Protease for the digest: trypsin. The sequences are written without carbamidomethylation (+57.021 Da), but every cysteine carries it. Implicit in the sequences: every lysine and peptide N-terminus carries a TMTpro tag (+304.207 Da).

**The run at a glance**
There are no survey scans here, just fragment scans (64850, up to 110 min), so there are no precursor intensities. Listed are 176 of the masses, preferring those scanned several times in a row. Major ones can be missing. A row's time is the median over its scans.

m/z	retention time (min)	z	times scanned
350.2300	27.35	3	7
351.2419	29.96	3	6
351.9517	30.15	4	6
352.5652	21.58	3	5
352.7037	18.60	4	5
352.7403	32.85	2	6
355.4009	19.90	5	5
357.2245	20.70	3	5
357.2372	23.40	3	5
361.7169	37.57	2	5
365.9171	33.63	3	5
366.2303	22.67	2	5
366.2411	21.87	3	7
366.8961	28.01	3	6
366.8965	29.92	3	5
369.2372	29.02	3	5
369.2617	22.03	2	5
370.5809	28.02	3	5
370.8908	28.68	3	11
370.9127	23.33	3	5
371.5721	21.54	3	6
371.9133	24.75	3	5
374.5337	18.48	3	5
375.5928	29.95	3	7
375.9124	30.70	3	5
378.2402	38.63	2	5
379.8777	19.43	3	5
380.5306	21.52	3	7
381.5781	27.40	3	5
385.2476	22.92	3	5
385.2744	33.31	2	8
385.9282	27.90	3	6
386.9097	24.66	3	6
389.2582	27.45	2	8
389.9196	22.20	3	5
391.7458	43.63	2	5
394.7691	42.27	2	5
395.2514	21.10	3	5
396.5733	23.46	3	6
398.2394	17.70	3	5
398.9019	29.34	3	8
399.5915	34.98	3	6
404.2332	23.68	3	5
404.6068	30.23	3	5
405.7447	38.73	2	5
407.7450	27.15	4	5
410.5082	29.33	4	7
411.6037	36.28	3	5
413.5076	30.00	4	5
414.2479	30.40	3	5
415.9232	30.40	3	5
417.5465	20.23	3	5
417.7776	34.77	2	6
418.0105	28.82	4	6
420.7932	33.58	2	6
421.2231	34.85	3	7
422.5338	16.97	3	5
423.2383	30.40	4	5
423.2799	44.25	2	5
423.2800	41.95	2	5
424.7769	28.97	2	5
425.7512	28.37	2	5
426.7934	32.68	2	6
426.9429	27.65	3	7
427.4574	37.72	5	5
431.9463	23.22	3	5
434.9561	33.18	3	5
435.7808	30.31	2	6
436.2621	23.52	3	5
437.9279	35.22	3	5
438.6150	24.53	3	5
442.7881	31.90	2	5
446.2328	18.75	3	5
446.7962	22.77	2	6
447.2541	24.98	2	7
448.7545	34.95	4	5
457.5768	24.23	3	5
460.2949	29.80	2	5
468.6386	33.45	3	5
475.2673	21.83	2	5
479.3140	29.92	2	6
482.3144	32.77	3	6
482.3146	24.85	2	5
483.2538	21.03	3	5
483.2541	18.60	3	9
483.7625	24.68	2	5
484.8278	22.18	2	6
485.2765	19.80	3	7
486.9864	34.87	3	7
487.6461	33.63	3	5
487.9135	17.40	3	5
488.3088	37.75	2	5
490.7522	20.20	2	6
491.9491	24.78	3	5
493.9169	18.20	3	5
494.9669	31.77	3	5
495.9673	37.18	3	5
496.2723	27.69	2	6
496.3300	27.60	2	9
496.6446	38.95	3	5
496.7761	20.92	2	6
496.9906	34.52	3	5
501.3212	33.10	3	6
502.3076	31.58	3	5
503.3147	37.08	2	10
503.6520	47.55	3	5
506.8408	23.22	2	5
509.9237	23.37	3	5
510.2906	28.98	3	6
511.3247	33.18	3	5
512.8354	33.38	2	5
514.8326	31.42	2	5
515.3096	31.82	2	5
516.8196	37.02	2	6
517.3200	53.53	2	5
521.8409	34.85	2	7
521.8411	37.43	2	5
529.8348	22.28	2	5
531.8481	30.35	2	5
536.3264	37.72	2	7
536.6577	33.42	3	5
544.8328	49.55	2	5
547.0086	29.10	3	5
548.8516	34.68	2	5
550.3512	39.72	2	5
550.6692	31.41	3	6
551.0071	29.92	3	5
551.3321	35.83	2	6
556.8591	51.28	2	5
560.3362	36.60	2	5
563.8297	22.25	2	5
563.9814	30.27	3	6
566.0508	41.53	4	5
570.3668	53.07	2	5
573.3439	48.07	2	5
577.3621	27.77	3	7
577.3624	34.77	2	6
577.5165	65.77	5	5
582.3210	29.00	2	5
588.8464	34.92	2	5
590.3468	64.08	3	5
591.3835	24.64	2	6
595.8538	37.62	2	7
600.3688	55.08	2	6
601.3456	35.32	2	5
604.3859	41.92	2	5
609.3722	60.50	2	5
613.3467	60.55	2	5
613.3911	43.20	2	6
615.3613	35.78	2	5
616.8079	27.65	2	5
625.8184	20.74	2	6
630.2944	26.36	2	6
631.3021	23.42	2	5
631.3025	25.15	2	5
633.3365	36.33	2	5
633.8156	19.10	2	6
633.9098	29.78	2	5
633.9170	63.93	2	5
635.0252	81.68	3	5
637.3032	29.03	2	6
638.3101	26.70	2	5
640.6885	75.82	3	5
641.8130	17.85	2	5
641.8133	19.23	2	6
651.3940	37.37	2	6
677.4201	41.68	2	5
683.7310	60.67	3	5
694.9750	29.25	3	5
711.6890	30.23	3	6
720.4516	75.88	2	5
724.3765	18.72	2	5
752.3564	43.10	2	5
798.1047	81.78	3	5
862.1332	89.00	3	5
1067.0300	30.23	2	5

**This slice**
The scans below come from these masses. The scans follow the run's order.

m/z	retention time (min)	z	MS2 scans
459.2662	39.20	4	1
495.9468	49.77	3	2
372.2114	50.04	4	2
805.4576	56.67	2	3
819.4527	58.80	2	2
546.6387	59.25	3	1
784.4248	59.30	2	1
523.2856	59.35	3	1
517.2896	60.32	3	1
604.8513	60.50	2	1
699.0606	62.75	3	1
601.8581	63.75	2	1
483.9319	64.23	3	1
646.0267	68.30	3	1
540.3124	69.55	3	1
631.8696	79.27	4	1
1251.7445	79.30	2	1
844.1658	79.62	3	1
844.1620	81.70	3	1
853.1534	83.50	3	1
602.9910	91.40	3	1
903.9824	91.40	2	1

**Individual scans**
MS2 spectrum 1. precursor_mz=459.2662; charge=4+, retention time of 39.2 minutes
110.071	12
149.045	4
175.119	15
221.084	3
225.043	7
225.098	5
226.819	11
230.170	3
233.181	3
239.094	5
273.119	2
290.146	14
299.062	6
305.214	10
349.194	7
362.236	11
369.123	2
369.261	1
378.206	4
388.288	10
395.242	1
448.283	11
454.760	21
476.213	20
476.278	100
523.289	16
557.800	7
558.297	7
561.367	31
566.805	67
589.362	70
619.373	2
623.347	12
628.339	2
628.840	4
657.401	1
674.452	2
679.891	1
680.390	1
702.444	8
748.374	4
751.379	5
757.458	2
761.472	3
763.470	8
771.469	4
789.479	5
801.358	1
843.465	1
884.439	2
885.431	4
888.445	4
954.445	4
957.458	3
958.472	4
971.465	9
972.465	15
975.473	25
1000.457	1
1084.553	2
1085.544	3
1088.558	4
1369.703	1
Best hit: GNLISHKGEDR (99%)
Assigned peaks:
175.12,y1
290.15,y2
476.21,y4
454.76,y5++
523.29,y6++
349.19,y6+++
566.81,y7++
378.21,y7+++
623.35,y8++
679.89,y9++
362.24,b1
476.28,b2
589.36,b3
702.44,b4
789.48,b5
273.12,y2-NH3
557.80,y7-H2O++
558.30,y7-NH3++
771.47,b5-H2O
448.28,a2
561.37,a3
674.45,a4
225.10,internal SH
619.37,internal KGE
657.40,internal SHK
110.07,imm(H)
305.21,whole tag
680.39,y9++ iso1

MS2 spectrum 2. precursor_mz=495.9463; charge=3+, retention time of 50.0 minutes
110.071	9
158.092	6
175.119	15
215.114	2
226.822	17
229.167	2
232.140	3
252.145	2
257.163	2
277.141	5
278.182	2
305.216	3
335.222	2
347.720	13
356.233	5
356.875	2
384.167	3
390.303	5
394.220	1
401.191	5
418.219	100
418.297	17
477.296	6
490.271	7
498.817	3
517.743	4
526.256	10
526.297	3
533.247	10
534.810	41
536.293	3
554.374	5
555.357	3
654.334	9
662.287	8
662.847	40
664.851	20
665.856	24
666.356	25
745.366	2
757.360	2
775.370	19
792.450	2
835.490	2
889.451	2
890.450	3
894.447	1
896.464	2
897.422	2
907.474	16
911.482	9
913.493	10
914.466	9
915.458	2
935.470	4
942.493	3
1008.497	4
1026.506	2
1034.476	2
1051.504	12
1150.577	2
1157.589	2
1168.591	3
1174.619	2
Best hit: IHRLEDWGR (99%)
Assigned peaks:
175.12,y1
232.14,y2
418.22,y3
533.25,y4
662.29,y5
775.37,y6
418.30,b1
555.36,b2
278.18,b2++
356.23,b3++
477.30,b5++
534.81,b6++
158.09,y1-NH3
215.11,y2-NH3
401.19,y3-NH3
757.36,y6-H2O
1051.50,y8-NH3
526.26,y8-NH3++
347.72,b3-NH3++
526.30,b6-NH3++
390.30,a1
490.27,p-NH3+++
536.29,internal HRLE
110.07,imm(H)
305.22,whole tag

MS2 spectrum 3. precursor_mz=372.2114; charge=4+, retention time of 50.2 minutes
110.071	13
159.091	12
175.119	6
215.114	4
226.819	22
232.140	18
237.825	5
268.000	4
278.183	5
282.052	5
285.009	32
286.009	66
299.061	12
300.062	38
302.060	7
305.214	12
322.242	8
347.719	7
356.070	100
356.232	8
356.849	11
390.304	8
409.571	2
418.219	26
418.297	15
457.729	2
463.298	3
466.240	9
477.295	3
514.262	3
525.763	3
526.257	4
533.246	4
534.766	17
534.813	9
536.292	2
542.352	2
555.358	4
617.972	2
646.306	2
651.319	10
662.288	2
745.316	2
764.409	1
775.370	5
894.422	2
Same neutral mass as scan 2, at another charge and at about the same time. Shared peaks include that scan's b5++, b6++, y1, y2, y3, y4, y5 and y6.
Best hit: IHRLEDWGR (99%)
Assigned peaks:
175.12,y1
232.14,y2
418.22,y3
533.25,y4
662.29,y5
775.37,y6
466.24,y7++
534.77,y8++
356.85,y8+++
418.30,b1
555.36,b2
278.18,b2++
356.23,b3++
237.83,b3+++
477.30,b5++
534.81,b6++
215.11,y2-NH3
457.73,y7-NH3++
525.76,y8-H2O++
526.26,y8-NH3++
347.72,b3-NH3++
390.30,a1
514.26,internal RLED
536.29,internal HRLE
110.07,imm(H)
159.09,imm(W)
305.21,whole tag

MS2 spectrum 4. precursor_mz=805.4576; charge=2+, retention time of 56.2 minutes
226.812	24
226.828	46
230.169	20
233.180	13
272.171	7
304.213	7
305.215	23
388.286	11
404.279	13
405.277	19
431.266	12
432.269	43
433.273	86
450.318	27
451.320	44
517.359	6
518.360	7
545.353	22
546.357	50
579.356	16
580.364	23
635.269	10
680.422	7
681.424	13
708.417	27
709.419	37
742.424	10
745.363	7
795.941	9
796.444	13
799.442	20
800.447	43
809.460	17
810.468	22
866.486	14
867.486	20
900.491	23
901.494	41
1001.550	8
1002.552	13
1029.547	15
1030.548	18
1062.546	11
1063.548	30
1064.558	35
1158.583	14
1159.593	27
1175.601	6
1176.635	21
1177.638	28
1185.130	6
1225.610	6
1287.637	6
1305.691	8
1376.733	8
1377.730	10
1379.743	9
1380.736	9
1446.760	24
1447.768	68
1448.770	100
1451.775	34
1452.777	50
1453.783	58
Best hit: QLYTGYEK (99%)
Assigned peaks:
451.32,y1
580.36,y2
800.45,y4
901.49,y5
1064.56,y6
1177.64,y7
433.27,b1
546.36,b2
709.42,b3
810.47,b4
867.49,b5
1030.55,b6
1159.59,b7
405.28,a1
518.36,a2
681.42,a3
1002.55,a6
305.22,whole tag

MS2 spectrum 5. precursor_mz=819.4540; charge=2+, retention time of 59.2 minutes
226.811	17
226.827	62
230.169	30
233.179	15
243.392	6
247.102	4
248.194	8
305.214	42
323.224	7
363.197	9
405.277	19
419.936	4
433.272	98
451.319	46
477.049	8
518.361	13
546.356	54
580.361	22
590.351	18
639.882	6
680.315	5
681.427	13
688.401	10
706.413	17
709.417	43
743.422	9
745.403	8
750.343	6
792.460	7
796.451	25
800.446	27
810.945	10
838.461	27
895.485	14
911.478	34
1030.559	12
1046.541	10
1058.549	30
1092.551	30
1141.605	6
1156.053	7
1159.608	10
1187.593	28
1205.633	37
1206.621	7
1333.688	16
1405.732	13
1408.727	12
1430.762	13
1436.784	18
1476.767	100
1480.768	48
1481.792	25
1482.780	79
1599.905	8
Compared with scan 4, the neutral mass is about 27.99 Da heavier. Shared peaks include that scan's b1, b2, b3, y1, y2 and y4. Moved by the same mass: scan 4's b4 to 838.46, b5 to 895.49, b6 to 1058.55, b7 to 1187.59, y6 to 1092.55.
Best hit: QLYT[Formyl]GYEK (90%)
Assigned peaks:
451.32,y1
580.36,y2
743.42,y3
800.45,y4
1092.55,y6
1205.63,y7
433.27,b1
546.36,b2
709.42,b3
838.46,b4
895.49,b5
1058.55,b6
1187.59,b7
911.48,y5-H2O
405.28,a1
518.36,a2
681.43,a3
810.95,p-NH3++
305.21,whole tag

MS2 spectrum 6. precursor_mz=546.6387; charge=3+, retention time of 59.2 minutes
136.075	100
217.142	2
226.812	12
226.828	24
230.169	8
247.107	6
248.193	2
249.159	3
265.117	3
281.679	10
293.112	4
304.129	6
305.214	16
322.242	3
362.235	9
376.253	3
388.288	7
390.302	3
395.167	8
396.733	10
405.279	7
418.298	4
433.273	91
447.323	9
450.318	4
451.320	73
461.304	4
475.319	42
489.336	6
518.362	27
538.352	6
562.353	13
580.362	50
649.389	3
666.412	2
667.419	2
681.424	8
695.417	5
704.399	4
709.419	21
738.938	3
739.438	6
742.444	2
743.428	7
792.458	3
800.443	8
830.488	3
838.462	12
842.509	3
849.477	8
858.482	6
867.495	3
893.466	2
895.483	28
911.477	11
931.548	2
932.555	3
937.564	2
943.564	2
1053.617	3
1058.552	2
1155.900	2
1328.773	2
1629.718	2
Same neutral mass as scan 5, in a different charge state and at about the same time. Recurring here: scan 5's b3, b4, b5, b6, y1, y2, y3 and y4.
Best hit: QLYT[Formyl]GYEK (90%)
Assigned peaks:
451.32,y1
580.36,y2
743.43,y3
800.44,y4
433.27,b1
709.42,b3
838.46,b4
895.48,b5
1058.55,b6
562.35,y2-H2O
281.68,y2-H2O++
911.48,y5-H2O
405.28,a1
518.36,a2
681.42,a3
265.12,internal YT[Formyl]-CO
293.11,internal YT[Formyl]
136.08,imm(Y)
305.21,whole tag

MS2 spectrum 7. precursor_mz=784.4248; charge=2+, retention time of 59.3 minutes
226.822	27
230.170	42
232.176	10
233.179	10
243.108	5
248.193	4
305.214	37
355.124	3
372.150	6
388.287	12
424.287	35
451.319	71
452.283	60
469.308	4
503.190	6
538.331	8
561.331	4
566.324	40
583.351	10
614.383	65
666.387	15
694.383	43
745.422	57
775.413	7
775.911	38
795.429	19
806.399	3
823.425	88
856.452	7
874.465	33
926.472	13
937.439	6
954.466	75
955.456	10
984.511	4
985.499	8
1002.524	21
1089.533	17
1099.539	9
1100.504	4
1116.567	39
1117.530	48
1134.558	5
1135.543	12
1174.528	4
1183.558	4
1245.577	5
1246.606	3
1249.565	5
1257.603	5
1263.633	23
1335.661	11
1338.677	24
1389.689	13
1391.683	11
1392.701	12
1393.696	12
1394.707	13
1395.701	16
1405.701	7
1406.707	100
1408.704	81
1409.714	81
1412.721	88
Best hit: FNQEMYK (99%)
Assigned peaks:
451.32,y1
614.38,y2
745.42,y3
874.47,y4
1002.52,y5
1116.57,y6
452.28,b1
566.32,b2
694.38,b3
823.43,b4
954.47,b5
1117.53,b6
856.45,y4-H2O
984.51,y5-H2O
985.50,y5-NH3
806.40,b4-NH3
937.44,b5-NH3
1100.50,b6-NH3
424.29,a1
538.33,a2
666.39,a3
795.43,a4
926.47,a5
1089.53,a6
775.41,p-H2O++
775.91,p-NH3++
243.11,internal NQ
372.15,internal NQE
503.19,internal NQEM
305.21,whole tag

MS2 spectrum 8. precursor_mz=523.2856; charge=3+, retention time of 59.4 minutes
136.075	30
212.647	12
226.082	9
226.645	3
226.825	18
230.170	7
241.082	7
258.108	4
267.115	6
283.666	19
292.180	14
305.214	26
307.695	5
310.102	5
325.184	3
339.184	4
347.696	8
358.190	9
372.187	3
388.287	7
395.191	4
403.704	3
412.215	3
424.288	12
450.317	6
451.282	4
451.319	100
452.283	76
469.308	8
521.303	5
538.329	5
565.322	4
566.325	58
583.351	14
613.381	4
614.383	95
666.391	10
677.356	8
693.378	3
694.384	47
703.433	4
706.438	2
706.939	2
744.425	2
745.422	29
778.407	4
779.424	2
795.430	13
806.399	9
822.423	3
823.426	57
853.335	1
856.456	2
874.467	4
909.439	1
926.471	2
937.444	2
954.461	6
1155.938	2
Same neutral mass as scan 7, at another charge and at about the same time. Recurring here: scan 7's b2, b3, b4, b5, y1, y2, y3 and y4.
Best hit: FNQEMYK (99%)
Assigned peaks:
451.32,y1
614.38,y2
307.70,y2++
745.42,y3
874.47,y4
452.28,b1
566.33,b2
694.38,b3
823.43,b4
954.46,b5
856.46,y4-H2O
677.36,b3-NH3
806.40,b4-NH3
937.44,b5-NH3
424.29,a1
538.33,a2
666.39,a3
795.43,a4
926.47,a5
258.11,internal QE
136.08,imm(Y)
305.21,whole tag

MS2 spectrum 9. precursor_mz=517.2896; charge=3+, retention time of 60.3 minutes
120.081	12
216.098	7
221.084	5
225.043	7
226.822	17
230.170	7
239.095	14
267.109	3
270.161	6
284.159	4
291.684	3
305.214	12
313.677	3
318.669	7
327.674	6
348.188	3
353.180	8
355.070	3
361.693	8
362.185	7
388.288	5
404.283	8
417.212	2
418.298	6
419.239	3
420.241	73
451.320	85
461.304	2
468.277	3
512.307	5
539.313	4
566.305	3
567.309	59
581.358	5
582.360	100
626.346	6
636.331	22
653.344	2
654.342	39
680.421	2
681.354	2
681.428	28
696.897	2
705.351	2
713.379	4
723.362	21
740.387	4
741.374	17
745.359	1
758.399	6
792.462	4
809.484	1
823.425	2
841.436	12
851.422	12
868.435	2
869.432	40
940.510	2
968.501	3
Best hit: N[Deamidated]FSSQVMK (99%)
Assigned peaks:
451.32,y1
582.36,y2
291.68,y2++
681.43,y3
809.48,y4
420.24,b1
567.31,b2
654.34,b3
741.37,b4
869.43,b5
968.50,b6
792.46,y4-NH3
636.33,b3-H2O
723.36,b4-H2O
851.42,b5-H2O
539.31,a2
626.35,a3
713.38,a4
841.44,a5
940.51,a6
216.10,internal SQ
120.08,imm(F)
305.21,whole tag

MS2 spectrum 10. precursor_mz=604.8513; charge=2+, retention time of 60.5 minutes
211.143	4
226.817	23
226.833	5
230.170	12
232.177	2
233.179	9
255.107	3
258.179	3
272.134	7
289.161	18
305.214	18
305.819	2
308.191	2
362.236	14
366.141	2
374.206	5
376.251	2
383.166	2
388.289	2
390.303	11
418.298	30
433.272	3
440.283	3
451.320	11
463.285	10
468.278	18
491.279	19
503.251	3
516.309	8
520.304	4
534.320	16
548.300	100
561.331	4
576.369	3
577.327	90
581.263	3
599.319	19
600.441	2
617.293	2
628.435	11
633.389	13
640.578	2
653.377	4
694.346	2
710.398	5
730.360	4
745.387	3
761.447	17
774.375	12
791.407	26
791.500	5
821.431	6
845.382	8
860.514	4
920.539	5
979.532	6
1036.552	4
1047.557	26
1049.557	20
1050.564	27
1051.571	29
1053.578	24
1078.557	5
Best hit: LPIYENR (80%); LPLYENR (15%)
These differ only by I and L, which have the same mass.
Assigned peaks (first sequence):
289.16,y2
581.26,y4
694.35,y5
791.41,y6
418.30,b1
628.44,b3
791.50,b4
920.54,b5
272.13,y2-NH3
774.38,y6-NH3
390.30,a1
600.44,a3
305.21,whole tag

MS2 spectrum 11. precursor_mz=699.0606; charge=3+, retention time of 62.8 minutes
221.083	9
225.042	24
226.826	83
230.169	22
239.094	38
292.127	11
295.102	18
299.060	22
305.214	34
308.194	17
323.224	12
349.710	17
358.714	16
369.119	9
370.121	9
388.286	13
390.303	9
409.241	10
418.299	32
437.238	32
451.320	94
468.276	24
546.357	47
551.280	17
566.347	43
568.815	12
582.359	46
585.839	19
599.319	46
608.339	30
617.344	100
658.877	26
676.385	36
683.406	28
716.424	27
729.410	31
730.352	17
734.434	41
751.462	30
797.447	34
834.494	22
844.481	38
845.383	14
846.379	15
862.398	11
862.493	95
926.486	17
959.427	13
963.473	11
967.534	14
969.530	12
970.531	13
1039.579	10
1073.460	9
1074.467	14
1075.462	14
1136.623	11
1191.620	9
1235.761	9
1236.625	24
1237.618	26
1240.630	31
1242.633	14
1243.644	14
Best hit: LQTSQPPLENTMK (99%)
Assigned peaks:
451.32,y1
582.36,y2
683.41,y3
797.45,y4
926.49,y5
1039.58,y6
1136.62,y7
568.82,y7++
617.34,y8++
418.30,b1
546.36,b2
734.43,b4
862.49,b5
608.34,y8-H2O++
716.42,b4-H2O
844.48,b5-H2O
390.30,a1
834.49,a5
308.19,internal PPL
437.24,internal PPLE
551.28,internal PPLEN
305.21,whole tag

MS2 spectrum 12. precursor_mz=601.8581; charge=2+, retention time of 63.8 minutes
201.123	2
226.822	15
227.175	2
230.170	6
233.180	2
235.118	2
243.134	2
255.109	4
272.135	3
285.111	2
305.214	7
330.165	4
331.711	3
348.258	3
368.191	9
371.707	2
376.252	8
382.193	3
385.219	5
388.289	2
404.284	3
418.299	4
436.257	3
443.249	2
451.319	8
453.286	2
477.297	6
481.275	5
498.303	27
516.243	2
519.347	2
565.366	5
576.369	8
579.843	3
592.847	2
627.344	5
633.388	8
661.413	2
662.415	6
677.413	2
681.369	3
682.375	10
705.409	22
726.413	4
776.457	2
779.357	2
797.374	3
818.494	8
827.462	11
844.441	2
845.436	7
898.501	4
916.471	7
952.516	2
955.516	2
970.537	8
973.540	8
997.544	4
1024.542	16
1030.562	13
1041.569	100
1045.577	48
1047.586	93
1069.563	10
Best hit: ATVELLN[Ammonia-loss]R (70%)
Assigned peaks:
272.14,y2
385.22,y3
498.30,y4
627.34,y5
726.41,y6
827.46,y7
376.25,b1
477.30,b2
576.37,b3
705.41,b4
818.49,b5
255.11,y2-NH3
368.19,y3-NH3
481.28,y4-NH3
348.26,a1
677.41,a4
592.85,p-H2O++
330.17,internal TVE
443.25,internal TVEL
305.21,whole tag

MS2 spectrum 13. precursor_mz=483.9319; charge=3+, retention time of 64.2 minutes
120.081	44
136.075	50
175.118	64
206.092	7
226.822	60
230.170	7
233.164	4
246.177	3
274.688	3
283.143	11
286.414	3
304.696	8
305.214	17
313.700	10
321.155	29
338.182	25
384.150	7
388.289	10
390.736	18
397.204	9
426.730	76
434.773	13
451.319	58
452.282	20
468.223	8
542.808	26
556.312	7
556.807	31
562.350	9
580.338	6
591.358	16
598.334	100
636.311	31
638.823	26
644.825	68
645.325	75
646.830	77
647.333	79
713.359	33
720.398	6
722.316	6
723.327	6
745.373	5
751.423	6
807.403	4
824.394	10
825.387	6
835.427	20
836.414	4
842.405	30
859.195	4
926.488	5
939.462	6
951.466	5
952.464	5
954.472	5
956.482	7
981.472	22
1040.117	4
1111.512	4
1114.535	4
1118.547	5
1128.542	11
Best hit: FREDLFYR (99%)
Assigned peaks:
175.12,y1
338.18,y2
598.33,y4
713.36,y5
842.41,y6
452.28,b1
304.70,b2++
426.73,b4++
556.81,b6++
321.16,y2-NH3
468.22,y3-NH3
824.39,y6-H2O
981.47,y7-NH3
591.36,b2-NH3
720.40,b3-NH3
835.43,b4-NH3
120.08,imm(F)
136.08,imm(Y)
305.21,whole tag

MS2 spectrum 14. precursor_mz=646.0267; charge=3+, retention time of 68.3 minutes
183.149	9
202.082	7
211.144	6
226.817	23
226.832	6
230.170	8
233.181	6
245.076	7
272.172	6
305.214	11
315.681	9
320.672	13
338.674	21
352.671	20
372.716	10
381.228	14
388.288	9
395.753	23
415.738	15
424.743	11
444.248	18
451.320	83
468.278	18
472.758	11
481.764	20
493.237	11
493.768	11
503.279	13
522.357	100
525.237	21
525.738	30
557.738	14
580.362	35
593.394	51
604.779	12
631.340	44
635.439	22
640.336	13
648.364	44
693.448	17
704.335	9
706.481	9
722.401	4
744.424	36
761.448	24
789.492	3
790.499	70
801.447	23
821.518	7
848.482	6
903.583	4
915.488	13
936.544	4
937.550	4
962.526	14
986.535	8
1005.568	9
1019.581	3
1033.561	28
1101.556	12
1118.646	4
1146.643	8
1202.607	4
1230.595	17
Best hit: YYLGNADEIAAK (99%)
Assigned peaks:
451.32,y1
522.36,y2
593.39,y3
706.48,y4
468.28,b1
631.34,b2
744.42,b3
801.45,b4
915.49,b5
986.54,b6
1101.56,b7
1230.60,b8
1202.61,a8
305.21,whole tag
Looks chimeric with: M[Oxidation]DHFM[Oxidation]DWLAK/3 at m/z 645.33, with y3 635.44, b3 704.34, y4 821.52, y5 936.54

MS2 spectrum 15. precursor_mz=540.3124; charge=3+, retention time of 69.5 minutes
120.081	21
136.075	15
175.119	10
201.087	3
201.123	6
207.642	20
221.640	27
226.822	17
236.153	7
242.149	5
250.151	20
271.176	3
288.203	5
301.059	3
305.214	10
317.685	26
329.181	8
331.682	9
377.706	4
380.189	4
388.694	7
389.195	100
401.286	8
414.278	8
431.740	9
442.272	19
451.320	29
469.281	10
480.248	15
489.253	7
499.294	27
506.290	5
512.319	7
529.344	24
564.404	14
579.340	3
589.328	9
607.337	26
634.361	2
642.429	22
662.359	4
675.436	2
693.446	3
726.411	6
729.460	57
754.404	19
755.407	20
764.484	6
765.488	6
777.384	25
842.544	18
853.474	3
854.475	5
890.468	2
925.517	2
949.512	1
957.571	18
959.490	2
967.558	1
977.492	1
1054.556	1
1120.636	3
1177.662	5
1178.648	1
Best hit: HGYDISIQILR (99%)
Assigned peaks:
175.12,y1
288.20,y2
401.29,y3
529.34,y4
642.43,y5
729.46,y6
842.54,y7
957.57,y8
1120.64,y9
1177.66,y10
589.33,y10++
442.27,b1
221.64,b1++
499.29,b2
250.15,b2++
662.36,b3
331.68,b3++
777.38,b4
389.20,b4++
890.47,b5
977.49,b6
489.25,b6++
271.18,y2-NH3
512.32,y4-NH3
380.19,b4-H2O++
959.49,b6-H2O
480.25,b6-H2O++
414.28,a1
634.36,a3
201.12,internal IS
242.15,internal IQ
329.18,internal SIQ
136.08,imm(Y)
305.21,whole tag
Looks chimeric with: SNTFVAELK/3 at m/z 539.65, with y1 451.32, b2 506.29, y2 564.40, b3 607.34, y3 693.45, b4 754.40, y4 764.48, b5 853.47

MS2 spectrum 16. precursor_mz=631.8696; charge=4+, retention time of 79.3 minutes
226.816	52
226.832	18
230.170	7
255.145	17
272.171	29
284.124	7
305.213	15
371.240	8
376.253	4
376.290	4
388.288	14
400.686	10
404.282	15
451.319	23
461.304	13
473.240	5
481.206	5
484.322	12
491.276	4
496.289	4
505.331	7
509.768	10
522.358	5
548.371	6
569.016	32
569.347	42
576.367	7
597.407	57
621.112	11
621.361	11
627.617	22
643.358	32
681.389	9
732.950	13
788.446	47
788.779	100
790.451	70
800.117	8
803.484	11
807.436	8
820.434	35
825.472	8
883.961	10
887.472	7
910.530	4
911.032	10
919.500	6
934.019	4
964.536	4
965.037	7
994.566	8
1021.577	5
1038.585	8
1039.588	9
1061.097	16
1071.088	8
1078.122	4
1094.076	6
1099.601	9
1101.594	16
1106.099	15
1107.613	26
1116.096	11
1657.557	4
Best hit: VTAEDVLKPGTADILVPR with a sodium ion in place of a proton (+21.982 Da) (unlocalised) (90%)
Assigned peaks:
272.17,y2
371.24,y3
484.32,y4
597.41,y5
803.48,y12++
569.02,y13+++
910.53,y14++
1061.10,y17++
404.28,b1
505.33,b2
576.37,b3
820.43,b5
919.50,b6
732.95,b8++
964.54,b13++
255.15,y2-NH3
376.29,a1
548.37,a3
627.62,p-NH3++++
305.21,whole tag
569.35,y13+++ iso1
965.04,b13++ iso1

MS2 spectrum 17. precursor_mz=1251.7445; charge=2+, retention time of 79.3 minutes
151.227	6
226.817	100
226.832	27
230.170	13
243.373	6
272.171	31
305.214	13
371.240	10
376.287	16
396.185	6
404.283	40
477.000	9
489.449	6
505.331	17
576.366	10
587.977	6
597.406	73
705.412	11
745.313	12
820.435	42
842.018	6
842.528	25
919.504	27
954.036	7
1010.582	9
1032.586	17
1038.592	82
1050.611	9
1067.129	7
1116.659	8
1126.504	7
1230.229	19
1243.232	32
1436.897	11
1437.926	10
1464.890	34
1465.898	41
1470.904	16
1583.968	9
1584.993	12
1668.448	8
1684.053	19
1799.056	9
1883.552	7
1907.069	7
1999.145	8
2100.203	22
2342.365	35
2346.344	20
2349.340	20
Against scan 16, the neutral mass is about 21.97 Da lighter. Recurring here: scan 16's b1, b2, b3, b5, b6, y2, y3 and y5.
Best hit: VTAEDVLKPGTADILVPR (99%)
Assigned peaks:
272.17,y2
371.24,y3
597.41,y5
1038.59,y10
1470.90,y11
1583.97,y12
842.02,y13++
404.28,b1
505.33,b2
576.37,b3
705.41,b4
820.44,b5
919.50,b6
1032.59,b7
1464.89,b8
376.29,a1
1436.90,a8
1243.23,p-NH3++
305.21,whole tag
1465.90,b8 iso1

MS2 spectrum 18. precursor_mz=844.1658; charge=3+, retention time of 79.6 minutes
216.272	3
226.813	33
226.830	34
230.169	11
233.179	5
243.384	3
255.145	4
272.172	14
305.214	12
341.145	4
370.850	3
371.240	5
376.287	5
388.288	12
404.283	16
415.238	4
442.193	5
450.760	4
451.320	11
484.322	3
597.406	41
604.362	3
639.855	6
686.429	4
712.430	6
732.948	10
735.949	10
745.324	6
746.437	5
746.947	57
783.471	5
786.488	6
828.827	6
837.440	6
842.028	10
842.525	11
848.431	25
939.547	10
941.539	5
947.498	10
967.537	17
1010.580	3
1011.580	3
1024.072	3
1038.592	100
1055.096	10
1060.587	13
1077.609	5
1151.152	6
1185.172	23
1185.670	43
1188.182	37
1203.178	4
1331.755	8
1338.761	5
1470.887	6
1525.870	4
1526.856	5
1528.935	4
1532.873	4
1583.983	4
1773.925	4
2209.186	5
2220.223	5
Compared with scan 17, the neutral mass is about 28.00 Da heavier. Recurring here: that scan's b1, y2, y3, y5, y10, y11, y12 and y13++. Shifted by that mass: that scan's b3 to 604.36, b5 to 848.43, b6 to 947.50, b7 to 1060.59.
Best hit: VT[Formyl]AEDVLKPGTADILVPR (90%)
Assigned peaks:
272.17,y2
371.24,y3
484.32,y4
597.41,y5
712.43,y6
783.47,y7
941.54,y9
1038.59,y10
1470.89,y11
735.95,y11++
1583.98,y12
842.03,y13++
404.28,b1
604.36,b3
848.43,b5
947.50,b6
1060.59,b7
746.95,b8++
967.54,b13++
1024.07,b14++
255.15,y2-NH3
1055.10,y17-H2O++
376.29,a1
442.19,internal PGTAD
305.21,whole tag
842.53,y13++ iso1

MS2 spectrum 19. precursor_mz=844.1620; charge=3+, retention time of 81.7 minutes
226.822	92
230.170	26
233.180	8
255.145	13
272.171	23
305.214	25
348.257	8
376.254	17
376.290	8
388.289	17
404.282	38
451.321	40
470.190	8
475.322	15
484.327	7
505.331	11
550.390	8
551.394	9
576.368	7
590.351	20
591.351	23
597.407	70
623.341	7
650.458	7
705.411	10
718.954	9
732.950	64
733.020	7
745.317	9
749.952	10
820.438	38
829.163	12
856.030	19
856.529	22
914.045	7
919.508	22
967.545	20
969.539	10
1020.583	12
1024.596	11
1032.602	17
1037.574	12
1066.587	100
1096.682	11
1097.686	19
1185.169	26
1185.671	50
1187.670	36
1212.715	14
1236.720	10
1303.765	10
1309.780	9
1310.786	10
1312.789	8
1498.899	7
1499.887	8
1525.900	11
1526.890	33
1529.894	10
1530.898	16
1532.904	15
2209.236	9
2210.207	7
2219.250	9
The same precursor as scan 18, but 2 min later. A modification may sit on another residue here, which would move the fragments between the two sites. Shared peaks include that scan's b1, b13++, y2, y4 and y5.
Best hit: VTAEDVLKPGT[Formyl]ADILVPR (85%)
Assigned peaks:
272.17,y2
484.33,y4
597.41,y5
969.54,y9
1066.59,y10
1498.90,y11
749.95,y11++
856.03,y13++
404.28,b1
505.33,b2
576.37,b3
705.41,b4
820.44,b5
919.51,b6
1032.60,b7
732.95,b8++
967.55,b13++
255.15,y2-NH3
376.29,a1
470.19,internal PGT[Formyl]AD
305.21,whole tag
856.53,y13++ iso1

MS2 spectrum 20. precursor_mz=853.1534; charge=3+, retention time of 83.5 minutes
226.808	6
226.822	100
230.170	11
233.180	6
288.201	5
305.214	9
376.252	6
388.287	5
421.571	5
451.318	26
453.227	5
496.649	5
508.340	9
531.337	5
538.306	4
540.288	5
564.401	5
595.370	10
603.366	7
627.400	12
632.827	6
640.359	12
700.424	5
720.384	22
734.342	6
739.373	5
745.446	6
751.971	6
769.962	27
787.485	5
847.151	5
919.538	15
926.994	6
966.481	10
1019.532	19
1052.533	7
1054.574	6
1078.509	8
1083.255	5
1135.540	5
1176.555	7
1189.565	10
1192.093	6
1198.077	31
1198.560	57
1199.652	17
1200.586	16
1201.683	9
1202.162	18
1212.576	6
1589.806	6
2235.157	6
Best hit: ATQDLADIGDRYSGLLLK (90%)
Assigned peaks:
451.32,y1
564.40,y2
627.40,y8++
769.96,y11++
919.54,y14++
376.25,b1
720.38,b4
1019.53,b7
847.15,p-H2O+++
305.21,whole tag

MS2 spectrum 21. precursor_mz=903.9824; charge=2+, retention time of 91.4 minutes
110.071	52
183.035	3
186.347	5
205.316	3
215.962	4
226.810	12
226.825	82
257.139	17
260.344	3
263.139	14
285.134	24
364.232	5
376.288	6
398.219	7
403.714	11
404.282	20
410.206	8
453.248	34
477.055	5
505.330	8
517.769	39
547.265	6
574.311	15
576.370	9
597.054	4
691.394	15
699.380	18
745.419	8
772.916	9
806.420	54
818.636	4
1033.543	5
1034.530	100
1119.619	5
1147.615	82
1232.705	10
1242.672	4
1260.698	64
Best hit: VTADDVELIHFPF (99%)
Assigned peaks:
263.14,y2
410.21,y3
547.27,y4
404.28,b1
505.33,b2
576.37,b3
691.39,b4
806.42,b5
1034.53,b7
1147.62,b8
1260.70,b9
699.38,b10++
772.92,b11++
376.29,a1
1119.62,a8
1232.71,a9
257.14,internal HF-CO
285.13,internal HF
364.23,internal LIH
398.22,internal IHF
110.07,imm(H)

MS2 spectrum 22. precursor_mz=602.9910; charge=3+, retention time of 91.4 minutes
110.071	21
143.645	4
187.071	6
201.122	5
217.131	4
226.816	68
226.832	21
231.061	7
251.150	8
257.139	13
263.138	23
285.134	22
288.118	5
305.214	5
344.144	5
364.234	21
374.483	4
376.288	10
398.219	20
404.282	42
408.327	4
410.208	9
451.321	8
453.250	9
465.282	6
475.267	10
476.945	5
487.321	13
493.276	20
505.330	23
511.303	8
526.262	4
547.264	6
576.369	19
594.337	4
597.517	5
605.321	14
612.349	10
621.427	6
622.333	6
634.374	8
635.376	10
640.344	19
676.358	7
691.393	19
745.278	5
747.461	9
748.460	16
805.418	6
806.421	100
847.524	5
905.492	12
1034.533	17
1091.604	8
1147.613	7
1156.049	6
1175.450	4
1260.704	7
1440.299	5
Same neutral mass as scan 21, at another charge and at about the same time. Recurring here: that scan's b4, b5, b7, b8, b9, y2, y3 and y4.
Best hit: VTADDVELIHFPF (99%)
Assigned peaks:
263.14,y2
410.21,y3
547.26,y4
404.28,b1
505.33,b2
576.37,b3
691.39,b4
806.42,b5
905.49,b6
1034.53,b7
1147.61,b8
1260.70,b9
487.32,b2-H2O
376.29,a1
187.07,internal AD
231.06,internal DD
251.15,internal IH
257.14,internal HF-CO
285.13,internal HF
288.12,internal TAD
344.14,internal DVE
364.23,internal LIH
398.22,internal IHF
493.28,internal ELIH
511.30,internal LIHF
110.07,imm(H)
305.21,whole tag

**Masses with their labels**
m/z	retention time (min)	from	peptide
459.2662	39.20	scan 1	GNLISHKGEDR
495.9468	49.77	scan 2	IHRLEDWGR
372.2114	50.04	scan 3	IHRLEDWGR
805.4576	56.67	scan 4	QLYTGYEK
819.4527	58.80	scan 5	QLYT[Formyl]GYEK
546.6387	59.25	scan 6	QLYT[Formyl]GYEK
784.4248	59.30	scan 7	FNQEMYK
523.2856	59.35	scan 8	FNQEMYK
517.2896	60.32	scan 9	N[Deamidated]FSSQVMK
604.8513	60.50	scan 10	LPIYENR (I or L uncertain)
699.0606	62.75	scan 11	LQTSQPPLENTMK
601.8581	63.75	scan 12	ATVELLN[Ammonia-loss]R (uncertain)
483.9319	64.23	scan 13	FREDLFYR
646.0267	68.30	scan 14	YYLGNADEIAAK
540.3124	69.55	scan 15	HGYDISIQILR
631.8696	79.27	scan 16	VTAEDVLKPGTADILVPR + a sodium ion in place of a proton (+21.982 Da) (site open)
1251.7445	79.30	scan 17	VTAEDVLKPGTADILVPR
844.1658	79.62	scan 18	VT[Formyl]AEDVLKPGTADILVPR
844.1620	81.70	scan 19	VTAEDVLKPGT[Formyl]ADILVPR
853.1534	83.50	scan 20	ATQDLADIGDRYSGLLLK
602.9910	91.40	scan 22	VTADDVELIHFPF
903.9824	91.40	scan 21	VTADDVELIHFPF